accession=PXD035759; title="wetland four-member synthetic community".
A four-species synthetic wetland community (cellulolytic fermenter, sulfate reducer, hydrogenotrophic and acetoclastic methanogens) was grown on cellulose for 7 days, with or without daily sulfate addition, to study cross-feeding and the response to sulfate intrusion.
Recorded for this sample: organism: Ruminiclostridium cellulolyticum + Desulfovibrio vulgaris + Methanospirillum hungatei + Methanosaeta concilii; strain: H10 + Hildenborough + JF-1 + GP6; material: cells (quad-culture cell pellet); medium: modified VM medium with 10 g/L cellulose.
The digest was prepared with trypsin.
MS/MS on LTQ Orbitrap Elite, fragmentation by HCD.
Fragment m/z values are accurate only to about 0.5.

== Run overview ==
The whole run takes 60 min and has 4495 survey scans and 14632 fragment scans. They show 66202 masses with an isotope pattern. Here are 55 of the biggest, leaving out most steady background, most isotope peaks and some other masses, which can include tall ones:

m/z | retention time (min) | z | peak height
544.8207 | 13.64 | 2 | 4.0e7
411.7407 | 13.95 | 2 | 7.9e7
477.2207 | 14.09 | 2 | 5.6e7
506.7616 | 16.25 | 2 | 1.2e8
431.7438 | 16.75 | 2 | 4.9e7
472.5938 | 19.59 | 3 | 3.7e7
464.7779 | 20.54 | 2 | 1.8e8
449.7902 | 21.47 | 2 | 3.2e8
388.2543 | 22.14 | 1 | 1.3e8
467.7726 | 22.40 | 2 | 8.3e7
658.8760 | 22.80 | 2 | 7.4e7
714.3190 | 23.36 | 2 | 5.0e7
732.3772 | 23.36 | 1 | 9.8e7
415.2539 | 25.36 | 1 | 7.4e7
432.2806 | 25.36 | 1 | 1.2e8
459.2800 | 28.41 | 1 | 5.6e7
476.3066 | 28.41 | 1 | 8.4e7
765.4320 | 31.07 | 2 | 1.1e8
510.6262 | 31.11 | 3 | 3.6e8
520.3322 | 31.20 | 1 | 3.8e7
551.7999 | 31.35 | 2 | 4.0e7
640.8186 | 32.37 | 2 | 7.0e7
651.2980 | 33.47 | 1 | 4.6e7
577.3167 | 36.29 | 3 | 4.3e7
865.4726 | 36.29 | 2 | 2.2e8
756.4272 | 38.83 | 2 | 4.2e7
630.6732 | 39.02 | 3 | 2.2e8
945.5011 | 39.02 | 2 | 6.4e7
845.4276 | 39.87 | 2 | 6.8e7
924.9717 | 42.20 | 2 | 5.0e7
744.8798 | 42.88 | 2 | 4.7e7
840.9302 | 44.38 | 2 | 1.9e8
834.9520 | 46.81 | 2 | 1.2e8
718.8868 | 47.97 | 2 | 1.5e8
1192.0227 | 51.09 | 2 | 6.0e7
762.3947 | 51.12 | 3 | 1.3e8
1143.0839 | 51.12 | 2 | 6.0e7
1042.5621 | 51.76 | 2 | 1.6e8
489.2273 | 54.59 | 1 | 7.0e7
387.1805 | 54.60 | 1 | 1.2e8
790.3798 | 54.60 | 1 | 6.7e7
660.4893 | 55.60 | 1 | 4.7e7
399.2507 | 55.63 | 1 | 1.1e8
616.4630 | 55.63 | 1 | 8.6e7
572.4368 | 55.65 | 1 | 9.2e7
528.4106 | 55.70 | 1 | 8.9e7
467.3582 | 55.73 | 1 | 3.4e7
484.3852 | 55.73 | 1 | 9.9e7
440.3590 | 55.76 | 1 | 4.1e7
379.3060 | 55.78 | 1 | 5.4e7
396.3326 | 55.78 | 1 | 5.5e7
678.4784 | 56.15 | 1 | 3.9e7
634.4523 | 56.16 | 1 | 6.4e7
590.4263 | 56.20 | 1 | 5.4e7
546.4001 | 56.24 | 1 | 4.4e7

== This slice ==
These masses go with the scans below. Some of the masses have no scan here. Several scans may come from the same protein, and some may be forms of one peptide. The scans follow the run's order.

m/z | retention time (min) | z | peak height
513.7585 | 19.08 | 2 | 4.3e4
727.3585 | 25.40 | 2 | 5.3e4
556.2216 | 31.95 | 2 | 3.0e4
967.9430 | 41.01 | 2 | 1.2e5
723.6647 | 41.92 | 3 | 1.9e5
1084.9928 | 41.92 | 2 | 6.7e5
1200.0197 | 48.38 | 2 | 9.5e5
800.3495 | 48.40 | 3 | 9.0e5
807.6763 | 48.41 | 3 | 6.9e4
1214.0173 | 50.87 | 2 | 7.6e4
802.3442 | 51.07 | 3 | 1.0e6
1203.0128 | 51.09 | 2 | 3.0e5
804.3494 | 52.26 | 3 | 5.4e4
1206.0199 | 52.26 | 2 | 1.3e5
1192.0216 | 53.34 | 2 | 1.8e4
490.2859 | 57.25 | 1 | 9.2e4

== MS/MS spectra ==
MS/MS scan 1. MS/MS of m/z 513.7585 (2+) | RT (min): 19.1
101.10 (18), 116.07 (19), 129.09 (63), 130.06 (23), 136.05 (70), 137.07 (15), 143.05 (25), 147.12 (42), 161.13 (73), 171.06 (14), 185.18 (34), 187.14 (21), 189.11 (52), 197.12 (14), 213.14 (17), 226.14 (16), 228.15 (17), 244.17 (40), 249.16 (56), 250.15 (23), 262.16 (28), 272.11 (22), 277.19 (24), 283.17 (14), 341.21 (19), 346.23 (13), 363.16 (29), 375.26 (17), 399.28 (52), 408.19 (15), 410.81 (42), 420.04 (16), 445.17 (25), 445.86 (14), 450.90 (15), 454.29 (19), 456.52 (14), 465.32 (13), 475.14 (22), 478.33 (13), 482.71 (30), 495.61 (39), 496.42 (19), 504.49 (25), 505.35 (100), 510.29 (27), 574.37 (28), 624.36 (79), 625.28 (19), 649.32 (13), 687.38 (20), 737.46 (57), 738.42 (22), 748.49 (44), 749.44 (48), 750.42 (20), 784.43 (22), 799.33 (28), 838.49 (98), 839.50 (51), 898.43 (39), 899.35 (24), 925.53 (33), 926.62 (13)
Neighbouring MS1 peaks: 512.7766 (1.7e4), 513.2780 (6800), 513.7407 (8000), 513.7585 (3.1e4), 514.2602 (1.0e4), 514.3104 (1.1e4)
Top candidate: TSTLNFTDK - 99%
Source protein: SLH domain-containing protein (Ccel_3398, B8I1Q1)
Peak assignments:
- 129.09: y1-H2O
- 147.12: y1
- 161.13: a2
- 171.06: b2-H2O
- 189.11: b2
- 262.16: y2 or a3
- 272.11: b3-H2O
- 346.23: y3-NH3
- 363.16: y3
- 375.26: a4
- 510.29: y4
- 624.36: y5
- 625.28: y5 M+1
- 737.46: y6
- 738.42: y6 M+1
- 838.49: y7
- 839.50: y7 M+1
- 925.53: y8
- 926.62: y8 M+1

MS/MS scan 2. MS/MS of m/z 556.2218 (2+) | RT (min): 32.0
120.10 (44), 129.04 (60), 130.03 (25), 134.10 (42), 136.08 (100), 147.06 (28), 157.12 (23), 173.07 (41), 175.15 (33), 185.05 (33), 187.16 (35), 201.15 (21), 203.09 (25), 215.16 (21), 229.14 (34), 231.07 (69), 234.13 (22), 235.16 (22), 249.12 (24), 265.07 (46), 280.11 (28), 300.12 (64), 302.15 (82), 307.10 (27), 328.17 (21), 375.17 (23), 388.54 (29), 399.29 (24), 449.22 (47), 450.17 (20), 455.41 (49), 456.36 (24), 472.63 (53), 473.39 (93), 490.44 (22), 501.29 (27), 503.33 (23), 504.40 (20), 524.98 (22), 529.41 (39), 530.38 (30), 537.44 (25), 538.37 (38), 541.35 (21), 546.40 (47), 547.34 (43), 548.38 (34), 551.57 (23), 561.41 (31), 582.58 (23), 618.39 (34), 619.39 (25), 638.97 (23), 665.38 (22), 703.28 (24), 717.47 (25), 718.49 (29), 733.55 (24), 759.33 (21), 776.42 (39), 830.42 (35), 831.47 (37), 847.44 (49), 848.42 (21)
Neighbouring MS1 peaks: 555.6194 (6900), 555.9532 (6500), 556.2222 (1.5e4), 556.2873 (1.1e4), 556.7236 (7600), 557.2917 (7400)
Top candidate: DDAFVNNAMD - 99%
Source protein: SLH domain-containing protein (Ccel_3398, B8I1Q1)
Peak assignments:
- 120.10: Imm-F
- 134.10: y1
- 203.09: a2
- 231.07: b2
- 265.07: y2
- 302.15: b3
- 449.22: b4
- 450.17: y4
- 759.33: b7-NH3
- 776.42: b7
- 847.44: b8
- 848.42: b8 M+1

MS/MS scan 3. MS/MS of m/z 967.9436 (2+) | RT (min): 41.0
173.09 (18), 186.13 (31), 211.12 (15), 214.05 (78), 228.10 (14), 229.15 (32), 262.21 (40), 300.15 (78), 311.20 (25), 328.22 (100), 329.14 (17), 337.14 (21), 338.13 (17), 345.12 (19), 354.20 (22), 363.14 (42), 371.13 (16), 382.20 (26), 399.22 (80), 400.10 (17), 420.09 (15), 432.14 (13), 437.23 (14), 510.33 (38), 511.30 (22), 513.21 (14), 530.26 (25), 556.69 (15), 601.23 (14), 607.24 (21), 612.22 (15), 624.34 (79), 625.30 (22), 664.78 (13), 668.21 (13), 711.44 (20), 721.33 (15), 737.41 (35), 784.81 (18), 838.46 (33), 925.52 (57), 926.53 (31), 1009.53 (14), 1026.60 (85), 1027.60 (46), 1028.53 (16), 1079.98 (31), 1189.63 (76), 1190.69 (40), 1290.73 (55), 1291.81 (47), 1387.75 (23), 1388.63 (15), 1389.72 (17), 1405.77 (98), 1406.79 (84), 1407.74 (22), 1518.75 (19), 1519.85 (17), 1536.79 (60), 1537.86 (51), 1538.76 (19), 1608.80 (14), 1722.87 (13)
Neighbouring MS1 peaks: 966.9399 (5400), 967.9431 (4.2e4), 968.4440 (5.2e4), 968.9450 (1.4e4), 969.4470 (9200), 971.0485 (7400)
Against scan 1, this peptide measures about 908.37 Da heavier. The peaks in common include scan 1's y3, y4, y5, y6, y7 and y8.
Top candidate: VNNAMDTYTSTLNFTDK - 99%
Source protein: SLH domain-containing protein (Ccel_3398, B8I1Q1)
Peak assignments:
- 186.13: a2
- 214.05: b2
- 262.21: y2
- 300.15: a3
- 311.20: b3-NH3
- 328.22: b3
- 363.14: y3
- 382.20: b4-NH3
- 399.22: b4
- 400.10: b4 M+1
- 510.33: y4
- 513.21: b5-NH3
- 530.26: b5
- 607.24: y5-NH3
- 624.34: y5
- 625.30: y5 M+1
- 737.41: y6
- 838.46: y7
- 925.52: y8
- 926.53: y8 M+1
- 1009.53: y9-NH3
- 1026.60: y9
- 1027.60: y9 M+1
- 1189.63: y10
- 1190.69: y10 M+1
- 1290.73: y11
- 1291.81: y11 M+1
- 1387.75: y12-H2O
- 1405.77: y12
- 1406.79: y12 M+1
- 1518.75: y13-H2O
- 1519.85: y13-H2O M+1
- 1536.79: y13
- 1537.86: y13 M+1

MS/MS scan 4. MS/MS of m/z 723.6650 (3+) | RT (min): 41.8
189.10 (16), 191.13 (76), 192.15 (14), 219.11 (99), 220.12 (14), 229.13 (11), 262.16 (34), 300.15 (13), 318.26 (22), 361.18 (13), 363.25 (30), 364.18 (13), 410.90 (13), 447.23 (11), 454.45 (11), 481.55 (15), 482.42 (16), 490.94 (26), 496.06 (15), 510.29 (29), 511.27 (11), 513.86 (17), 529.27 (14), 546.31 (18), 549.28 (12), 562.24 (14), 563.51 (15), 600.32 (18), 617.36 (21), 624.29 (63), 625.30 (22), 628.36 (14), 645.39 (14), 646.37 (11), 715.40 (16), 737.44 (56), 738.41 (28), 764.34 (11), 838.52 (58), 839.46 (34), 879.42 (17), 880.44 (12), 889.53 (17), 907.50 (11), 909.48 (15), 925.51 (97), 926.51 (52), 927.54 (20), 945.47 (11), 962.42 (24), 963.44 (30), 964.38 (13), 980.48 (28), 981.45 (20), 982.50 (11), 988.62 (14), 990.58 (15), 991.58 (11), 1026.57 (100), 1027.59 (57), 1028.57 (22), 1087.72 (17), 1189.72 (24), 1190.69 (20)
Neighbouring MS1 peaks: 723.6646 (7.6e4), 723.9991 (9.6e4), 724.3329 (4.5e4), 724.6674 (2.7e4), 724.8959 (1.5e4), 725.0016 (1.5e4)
Relative to scan 3, the neutral mass is about 234.10 Da heavier. Shared peaks include that scan's y3, y4, y5, y6, y7, y8, y9 and y10. Shifted by that mass: scan 3's b5 to 764.34 (b7 here).
Top candidate: AFVNNAM(ox)DTYTSTLNFTDK - 99%
Source protein: SLH domain-containing protein (Ccel_3398, B8I1Q1)
Peak assignments:
- 191.13: a2
- 219.11: b2
- 262.16: y2
- 318.26: b3
- 363.25: y3
- 490.94: b9++
- 510.29: y4
- 511.27: y4 M+1
- 513.86: y9++
- 529.27: b5-NH3
- 546.31: b5
- 563.51: b10-H2O++
- 600.32: b6-NH3
- 617.36: b6
- 624.29: y5
- 625.30: y5 M+1
- 737.44: y6
- 738.41: y6 M+1
- 764.34: b7
- 838.52: y7
- 839.46: y7 M+1
- 879.42: b8
- 880.44: b8 M+1
- 907.50: y8-H2O
- 925.51: y8
- 945.47: b17-H2O++
- 962.42: b9-H2O
- 980.48: b9
- 981.45: b9 M+1
- 1026.57: y9
- 1027.59: y9 M+1
- 1189.72: y10
- 1190.69: y10 M+1

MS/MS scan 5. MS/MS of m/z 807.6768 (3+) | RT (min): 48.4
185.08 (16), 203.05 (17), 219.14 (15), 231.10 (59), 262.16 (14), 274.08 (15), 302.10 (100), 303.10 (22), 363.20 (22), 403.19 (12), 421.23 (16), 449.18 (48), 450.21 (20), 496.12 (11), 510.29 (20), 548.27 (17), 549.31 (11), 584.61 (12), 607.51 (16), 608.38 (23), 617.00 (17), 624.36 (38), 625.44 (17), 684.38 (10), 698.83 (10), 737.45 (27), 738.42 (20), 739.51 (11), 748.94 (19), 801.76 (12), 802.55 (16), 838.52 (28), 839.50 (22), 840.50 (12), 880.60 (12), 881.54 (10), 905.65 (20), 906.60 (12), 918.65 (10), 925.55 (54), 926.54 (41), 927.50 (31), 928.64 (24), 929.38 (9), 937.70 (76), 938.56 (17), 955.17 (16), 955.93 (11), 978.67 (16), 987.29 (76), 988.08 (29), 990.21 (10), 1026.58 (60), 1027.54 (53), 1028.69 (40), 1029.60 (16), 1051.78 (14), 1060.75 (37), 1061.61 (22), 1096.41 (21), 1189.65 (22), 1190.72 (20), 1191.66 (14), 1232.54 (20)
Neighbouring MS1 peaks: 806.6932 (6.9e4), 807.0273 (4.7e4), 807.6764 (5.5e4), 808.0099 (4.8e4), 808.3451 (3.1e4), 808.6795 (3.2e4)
Relative to scan 4, the neutral mass is about 252.04 Da heavier. The peaks in common include scan 4's y3, y4, y5, y6, y7, y8, y9 and y10. Shifted by that mass, divided by the ion's charge: that scan's b9 to 1232.54 (b11 here), b9++ to 617.00 (b11++ here).
Top candidate: DDAFVNNAM(ox)DTYTSTLNFTDK, carrying a sodium ion in place of a proton (+21.982 Da) at an undetermined site - 90%
Source protein: SLH domain-containing protein (Ccel_3398, B8I1Q1)
Peak assignments:
- 203.05: a2
- 231.10: b2
- 262.16: y2
- 274.08: a3
- 302.10: b3
- 363.20: y3
- 421.23: a4
- 449.18: b4
- 450.21: b4 M+1
- 510.29: y4
- 548.27: b5
- 617.00: b11++
- 624.36: y5
- 625.44: y5 M+1
- 737.45: y6
- 748.94: b13++
- 801.76: precursor-H2O+++
- 838.52: y7
- 880.60: y15++
- 925.55: y8
- 937.70: y16++
- 987.29: y17++
- 1026.58: y9
- 1060.75: y18++
- 1189.65: y10
- 1190.72: y10 M+1
- 1232.54: b11

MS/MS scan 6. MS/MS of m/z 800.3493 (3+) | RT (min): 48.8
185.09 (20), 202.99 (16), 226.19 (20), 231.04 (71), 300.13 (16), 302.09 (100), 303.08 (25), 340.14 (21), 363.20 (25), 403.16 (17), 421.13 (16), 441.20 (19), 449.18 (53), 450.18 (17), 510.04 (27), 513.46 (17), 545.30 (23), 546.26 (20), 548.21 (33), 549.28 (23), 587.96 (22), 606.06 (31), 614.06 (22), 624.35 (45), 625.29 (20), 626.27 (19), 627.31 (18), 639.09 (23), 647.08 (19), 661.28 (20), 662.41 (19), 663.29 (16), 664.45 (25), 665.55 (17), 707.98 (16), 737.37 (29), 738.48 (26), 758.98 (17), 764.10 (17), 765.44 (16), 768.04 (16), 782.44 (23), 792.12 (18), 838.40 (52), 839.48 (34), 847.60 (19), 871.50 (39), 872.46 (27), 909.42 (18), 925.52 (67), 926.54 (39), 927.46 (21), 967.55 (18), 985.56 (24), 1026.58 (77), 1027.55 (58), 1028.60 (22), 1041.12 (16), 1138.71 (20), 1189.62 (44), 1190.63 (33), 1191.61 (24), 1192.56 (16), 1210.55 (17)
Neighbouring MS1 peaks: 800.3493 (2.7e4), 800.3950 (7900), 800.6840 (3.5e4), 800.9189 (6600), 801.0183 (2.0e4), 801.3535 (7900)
Compared with scan 5, this peptide measures about 21.98 Da lighter. Recurring here: that scan's b5, y3, y5, y6, y7, y8, y9 and y10. Shifted by that mass, divided by the ion's charge: scan 5's b11 to 1210.55, b11++ to 606.06.
Top candidate: DDAFVNNAM(ox)DTYTSTLNFTDK - 99%
Source protein: SLH domain-containing protein (Ccel_3398, B8I1Q1)
Peak assignments:
- 202.99: a2
- 231.04: b2
- 302.09: b3
- 363.20: y3
- 421.13: a4
- 449.18: b4
- 450.18: b4 M+1
- 548.21: b5
- 606.06: b11++
- 624.35: y5
- 625.29: y5 M+1
- 737.37: y6
- 768.04: y13-H2O++
- 838.40: y7
- 839.48: y7 M+1
- 925.52: y8
- 1026.58: y9
- 1027.55: y9 M+1
- 1189.62: y10
- 1190.63: y10 M+1
- 1210.55: b11

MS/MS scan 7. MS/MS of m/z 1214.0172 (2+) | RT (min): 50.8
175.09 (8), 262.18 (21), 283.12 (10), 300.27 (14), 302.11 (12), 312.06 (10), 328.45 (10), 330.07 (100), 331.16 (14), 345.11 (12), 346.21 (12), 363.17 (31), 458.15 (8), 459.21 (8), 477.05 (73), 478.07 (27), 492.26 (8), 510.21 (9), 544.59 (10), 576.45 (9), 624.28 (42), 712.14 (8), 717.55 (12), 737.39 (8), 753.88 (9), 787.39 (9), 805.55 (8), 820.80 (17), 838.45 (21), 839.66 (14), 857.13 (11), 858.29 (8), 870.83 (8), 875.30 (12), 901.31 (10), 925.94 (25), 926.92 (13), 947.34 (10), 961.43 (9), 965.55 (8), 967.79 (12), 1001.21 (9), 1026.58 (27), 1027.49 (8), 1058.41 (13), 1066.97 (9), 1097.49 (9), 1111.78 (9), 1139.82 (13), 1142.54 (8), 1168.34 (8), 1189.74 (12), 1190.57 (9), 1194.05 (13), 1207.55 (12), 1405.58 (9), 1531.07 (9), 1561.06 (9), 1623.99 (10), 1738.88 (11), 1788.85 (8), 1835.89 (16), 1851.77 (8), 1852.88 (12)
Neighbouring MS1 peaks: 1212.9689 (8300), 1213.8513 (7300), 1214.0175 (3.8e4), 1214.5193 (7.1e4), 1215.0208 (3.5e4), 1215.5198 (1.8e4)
Compared with scan 6, this peptide measures about 27.99 Da heavier. The peaks in common include scan 6's y3, y5, y6, y7 and y9. Shifted by that mass: scan 6's b3 to 330.07, b4 to 477.05.
Top candidate: (fo)-DDAFVNNAM(ox)DTYTSTLNFTDK - 80% or anything else - 20%
Source protein: SLH domain-containing protein (Ccel_3398, B8I1Q1), if the peptide is right
Peak assignments:
- 262.18: y2
- 302.11: a3
- 312.06: b3-H2O
- 330.07: b3
- 345.11: y3-H2O
- 363.17: y3
- 477.05: b4
- 478.07: b4 M+1
- 492.26: y4-H2O
- 510.21: y4
- 624.28: y5
- 737.39: y6
- 787.39: b7-NH3
- 838.45: y7
- 875.30: b8
- 1026.58: y9
- 1027.49: y9 M+1
- 1142.54: y20++
- 1405.58: y12
- 1851.77: y16

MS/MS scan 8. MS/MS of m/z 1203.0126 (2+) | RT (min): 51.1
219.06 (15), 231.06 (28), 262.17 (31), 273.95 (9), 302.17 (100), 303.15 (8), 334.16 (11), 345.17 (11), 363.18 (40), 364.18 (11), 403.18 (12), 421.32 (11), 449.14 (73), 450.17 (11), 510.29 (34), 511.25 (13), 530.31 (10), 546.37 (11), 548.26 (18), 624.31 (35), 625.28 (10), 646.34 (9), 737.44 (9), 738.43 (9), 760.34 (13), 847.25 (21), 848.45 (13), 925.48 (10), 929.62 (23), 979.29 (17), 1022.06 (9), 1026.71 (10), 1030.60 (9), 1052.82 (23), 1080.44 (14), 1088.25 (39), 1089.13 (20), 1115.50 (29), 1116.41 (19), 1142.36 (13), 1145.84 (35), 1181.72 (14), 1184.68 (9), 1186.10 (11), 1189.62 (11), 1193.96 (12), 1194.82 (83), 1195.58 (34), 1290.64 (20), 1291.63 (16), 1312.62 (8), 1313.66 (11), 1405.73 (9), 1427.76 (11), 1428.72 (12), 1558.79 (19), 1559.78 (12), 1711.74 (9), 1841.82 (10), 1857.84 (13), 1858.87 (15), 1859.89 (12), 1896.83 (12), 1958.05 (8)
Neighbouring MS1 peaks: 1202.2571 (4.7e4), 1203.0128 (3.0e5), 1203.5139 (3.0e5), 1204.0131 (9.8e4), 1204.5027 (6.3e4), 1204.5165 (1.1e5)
Against scan 5, the neutral mass is about 16.00 Da lighter. Shared peaks include that scan's y2, y3, y4, y5, y6, y8, y9 and y10. Shifted by that mass, divided by the ion's charge: that scan's y16++ to 929.62, y17++ to 979.29, y18++ to 1052.82.
Top candidate: DDAFVNNAMDTYTSTLNFTDK plus a sodium ion in place of a proton (+21.982 Da), site not determined - 90%
Source protein: SLH domain-containing protein (Ccel_3398, B8I1Q1)
Peak assignments:
- 231.06: b2
- 262.17: y2
- 302.17: b3
- 345.17: y3-H2O
- 363.18: y3
- 364.18: y3 M+1
- 449.14: b4
- 450.17: b4 M+1
- 510.29: y4
- 511.25: y4 M+1
- 530.31: b5-H2O
- 548.26: b5
- 624.31: y5
- 625.28: y5 M+1
- 737.44: y6
- 847.25: b8
- 925.48: y8
- 929.62: y16++
- 979.29: y17++
- 1026.71: y9
- 1052.82: y18++
- 1088.25: y19++
- 1115.50: b10
- 1116.41: b10 M+1
- 1145.84: y20++
- 1189.62: y10
- 1193.96: precursor-H2O++
- 1290.64: y11
- 1291.63: y11 M+1
- 1427.76: y12
- 1558.79: y13
- 1559.78: y13 M+1
- 1857.84: y16
- 1858.87: y16 M+1

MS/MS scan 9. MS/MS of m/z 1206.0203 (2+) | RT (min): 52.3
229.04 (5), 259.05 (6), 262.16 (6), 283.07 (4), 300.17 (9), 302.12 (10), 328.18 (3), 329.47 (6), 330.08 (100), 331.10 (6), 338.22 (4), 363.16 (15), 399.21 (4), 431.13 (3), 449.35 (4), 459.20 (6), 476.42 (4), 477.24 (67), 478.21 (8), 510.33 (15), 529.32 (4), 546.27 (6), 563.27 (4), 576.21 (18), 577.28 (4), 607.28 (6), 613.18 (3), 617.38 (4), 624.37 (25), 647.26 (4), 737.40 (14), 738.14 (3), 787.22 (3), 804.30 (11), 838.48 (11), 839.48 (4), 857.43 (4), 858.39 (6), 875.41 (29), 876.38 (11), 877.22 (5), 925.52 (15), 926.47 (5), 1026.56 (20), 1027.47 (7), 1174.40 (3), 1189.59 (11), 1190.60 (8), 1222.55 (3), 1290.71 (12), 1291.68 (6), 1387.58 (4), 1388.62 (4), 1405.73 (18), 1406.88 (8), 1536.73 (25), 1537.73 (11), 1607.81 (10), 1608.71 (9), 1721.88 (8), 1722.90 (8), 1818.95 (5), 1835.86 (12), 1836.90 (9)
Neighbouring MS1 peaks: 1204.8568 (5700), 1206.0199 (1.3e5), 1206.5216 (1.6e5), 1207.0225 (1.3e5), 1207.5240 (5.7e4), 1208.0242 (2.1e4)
Compared with scan 8, the neutral mass is about 6.02 Da heavier. Shared peaks include that scan's y3, y4, y5, y6, y8, y9, y10 and y11.
Top candidate: (fo)-DDAFVNNAMDTYTSTLNFTDK - 90%
Source protein: SLH domain-containing protein (Ccel_3398, B8I1Q1)
Peak assignments:
- 259.05: b2
- 262.16: y2
- 302.12: a3
- 330.08: b3
- 363.16: y3
- 449.35: a4
- 459.20: b4-H2O
- 477.24: b4
- 478.21: b4 M+1
- 510.33: y4
- 576.21: b5
- 577.28: b5 M+1
- 607.28: y5-NH3
- 624.37: y5
- 737.40: y6
- 787.22: b7-NH3
- 804.30: b7
- 838.48: y7
- 839.48: y7 M+1
- 857.43: b8-H2O
- 858.39: b8-NH3
- 875.41: b8
- 876.38: b8 M+1
- 925.52: y8
- 926.47: y8 M+1
- 1026.56: y9
- 1027.47: y9 M+1
- 1189.59: y10
- 1190.60: y10 M+1
- 1222.55: b11
- 1290.71: y11
- 1291.68: y11 M+1
- 1405.73: y12
- 1406.88: y12 M+1
- 1536.73: y13
- 1537.73: y13 M+1
- 1607.81: y14
- 1608.71: y14 M+1
- 1721.88: y15
- 1722.90: y15 M+1
- 1818.95: y16-NH3
- 1835.86: y16
- 1836.90: y16 M+1

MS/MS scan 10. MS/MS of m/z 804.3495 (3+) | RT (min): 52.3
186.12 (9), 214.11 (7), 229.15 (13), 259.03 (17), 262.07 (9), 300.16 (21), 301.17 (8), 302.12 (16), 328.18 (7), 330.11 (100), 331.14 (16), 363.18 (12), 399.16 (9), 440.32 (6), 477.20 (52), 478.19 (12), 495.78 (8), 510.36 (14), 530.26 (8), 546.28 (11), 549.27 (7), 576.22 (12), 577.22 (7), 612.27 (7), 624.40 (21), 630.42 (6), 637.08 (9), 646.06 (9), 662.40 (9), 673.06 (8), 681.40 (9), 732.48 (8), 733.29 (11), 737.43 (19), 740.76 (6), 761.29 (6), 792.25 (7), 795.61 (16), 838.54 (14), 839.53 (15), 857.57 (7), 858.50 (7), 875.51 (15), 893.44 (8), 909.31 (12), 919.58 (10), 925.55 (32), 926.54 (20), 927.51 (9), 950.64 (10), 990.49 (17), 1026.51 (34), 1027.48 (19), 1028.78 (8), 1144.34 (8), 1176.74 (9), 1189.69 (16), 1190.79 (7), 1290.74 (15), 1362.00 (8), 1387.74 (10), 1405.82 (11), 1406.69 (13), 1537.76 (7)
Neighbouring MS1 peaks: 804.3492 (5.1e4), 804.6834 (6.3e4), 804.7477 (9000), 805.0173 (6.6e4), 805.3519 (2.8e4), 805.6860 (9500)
Same neutral mass as scan 9, in a different charge state and at about the same time. Recurring here: scan 9's y5, y6, y7, y8, y9, y10, y11 and y12.
Top candidate: (fo)-DDAFVNNAMDTYTSTLNFTDK - 90%
Source protein: SLH domain-containing protein (Ccel_3398, B8I1Q1)
Peak assignments:
- 259.03: b2
- 262.07: y2
- 302.12: a3
- 330.11: b3
- 363.18: y3
- 477.20: b4
- 478.19: b4 M+1
- 510.36: y4
- 576.22: b5
- 624.40: y5
- 637.08: y11-H2O++
- 646.06: y11++
- 737.43: y6
- 795.61: y14-H2O++
- 838.54: y7
- 858.50: b8-NH3
- 875.51: b8
- 925.55: y8
- 926.54: y8 M+1
- 1026.51: y9
- 1027.48: y9 M+1
- 1189.69: y10
- 1190.79: y10 M+1
- 1290.74: y11
- 1387.74: y12-H2O
- 1405.82: y12

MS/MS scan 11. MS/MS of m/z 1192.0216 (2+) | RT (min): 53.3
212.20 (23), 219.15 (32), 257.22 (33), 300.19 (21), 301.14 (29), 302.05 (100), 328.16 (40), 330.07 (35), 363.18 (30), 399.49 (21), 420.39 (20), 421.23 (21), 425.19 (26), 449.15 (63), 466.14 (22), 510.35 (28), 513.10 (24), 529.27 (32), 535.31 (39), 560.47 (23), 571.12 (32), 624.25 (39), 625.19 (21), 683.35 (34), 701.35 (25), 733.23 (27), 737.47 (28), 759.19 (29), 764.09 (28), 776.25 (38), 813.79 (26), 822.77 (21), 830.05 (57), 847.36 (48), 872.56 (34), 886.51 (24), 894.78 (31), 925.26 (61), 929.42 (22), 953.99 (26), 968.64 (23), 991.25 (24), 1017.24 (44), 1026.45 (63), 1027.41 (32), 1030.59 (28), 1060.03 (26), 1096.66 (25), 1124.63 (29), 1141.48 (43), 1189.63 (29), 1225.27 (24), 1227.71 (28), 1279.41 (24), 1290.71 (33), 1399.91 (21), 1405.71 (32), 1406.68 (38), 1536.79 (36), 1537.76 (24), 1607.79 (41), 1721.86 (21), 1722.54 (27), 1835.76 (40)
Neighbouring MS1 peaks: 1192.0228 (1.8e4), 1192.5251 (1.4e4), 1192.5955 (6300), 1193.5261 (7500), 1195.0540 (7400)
Compared with scan 6, this peptide measures about 16.00 Da lighter. Shared peaks include scan 6's b3, b4, y3, y5, y6, y8, y9 and y10.
Top candidate: DDAFVNNAMDTYTSTLNFTDK - 99%
Source protein: SLH domain-containing protein (Ccel_3398, B8I1Q1)
Peak assignments:
- 302.05: b3
- 363.18: y3
- 421.23: a4
- 449.15: b4
- 510.35: y4
- 624.25: y5
- 625.19: y5 M+1
- 737.47: y6
- 759.19: b7-NH3
- 776.25: b7
- 847.36: b8
- 925.26: y8
- 1026.45: y9
- 1027.41: y9 M+1
- 1189.63: y10
- 1290.71: y11
- 1405.71: y12
- 1536.79: y13
- 1537.76: y13 M+1
- 1607.79: y14
- 1721.86: y15
- 1835.76: y16

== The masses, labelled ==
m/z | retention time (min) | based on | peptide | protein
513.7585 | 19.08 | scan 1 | TSTLNFTDK | SLH domain-containing protein (B8I1Q1)
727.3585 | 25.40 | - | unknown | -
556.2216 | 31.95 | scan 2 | DDAFVNNAMD | SLH domain-containing protein (B8I1Q1)
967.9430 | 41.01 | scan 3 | VNNAMDTYTSTLNFTDK | SLH domain-containing protein (B8I1Q1)
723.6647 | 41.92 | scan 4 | AFVNNAM(ox)DTYTSTLNFTDK | SLH domain-containing protein (B8I1Q1)
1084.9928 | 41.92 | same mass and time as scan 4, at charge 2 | AFVNNAM(ox)DTYTSTLNFTDK | SLH domain-containing protein (B8I1Q1)
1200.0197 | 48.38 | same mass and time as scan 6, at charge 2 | DDAFVNNAM(ox)DTYTSTLNFTDK | SLH domain-containing protein (B8I1Q1)
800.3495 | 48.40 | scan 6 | DDAFVNNAM(ox)DTYTSTLNFTDK | SLH domain-containing protein (B8I1Q1)
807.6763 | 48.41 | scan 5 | DDAFVNNAM(ox)DTYTSTLNFTDK + a sodium ion in place of a proton (+21.982 Da) (site open) | SLH domain-containing protein (B8I1Q1)
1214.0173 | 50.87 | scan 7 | (fo)-DDAFVNNAM(ox)DTYTSTLNFTDK (uncertain) | SLH domain-containing protein (B8I1Q1), if the peptide is right
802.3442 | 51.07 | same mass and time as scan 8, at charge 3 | DDAFVNNAMDTYTSTLNFTDK and a sodium ion in place of a proton (+21.982 Da), position not fixed by the fragments | SLH domain-containing protein (B8I1Q1)
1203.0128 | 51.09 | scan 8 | DDAFVNNAMDTYTSTLNFTDK with a sodium ion in place of a proton (+21.982 Da); the site is not settled | SLH domain-containing protein (B8I1Q1)
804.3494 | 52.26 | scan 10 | (fo)-DDAFVNNAMDTYTSTLNFTDK | SLH domain-containing protein (B8I1Q1)
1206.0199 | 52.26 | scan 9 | (fo)-DDAFVNNAMDTYTSTLNFTDK | SLH domain-containing protein (B8I1Q1)
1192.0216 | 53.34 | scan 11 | DDAFVNNAMDTYTSTLNFTDK | SLH domain-containing protein (B8I1Q1)
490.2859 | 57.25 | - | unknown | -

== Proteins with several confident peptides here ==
- Scans 1, 2, 3, 4, 5, 6, 8, 9, 10 and 11: 5 peptides of SLH domain-containing protein (Ccel_3398, B8I1Q1). These scans cover residues 626-646 of its 974 residues. Scan 7 may belong here too.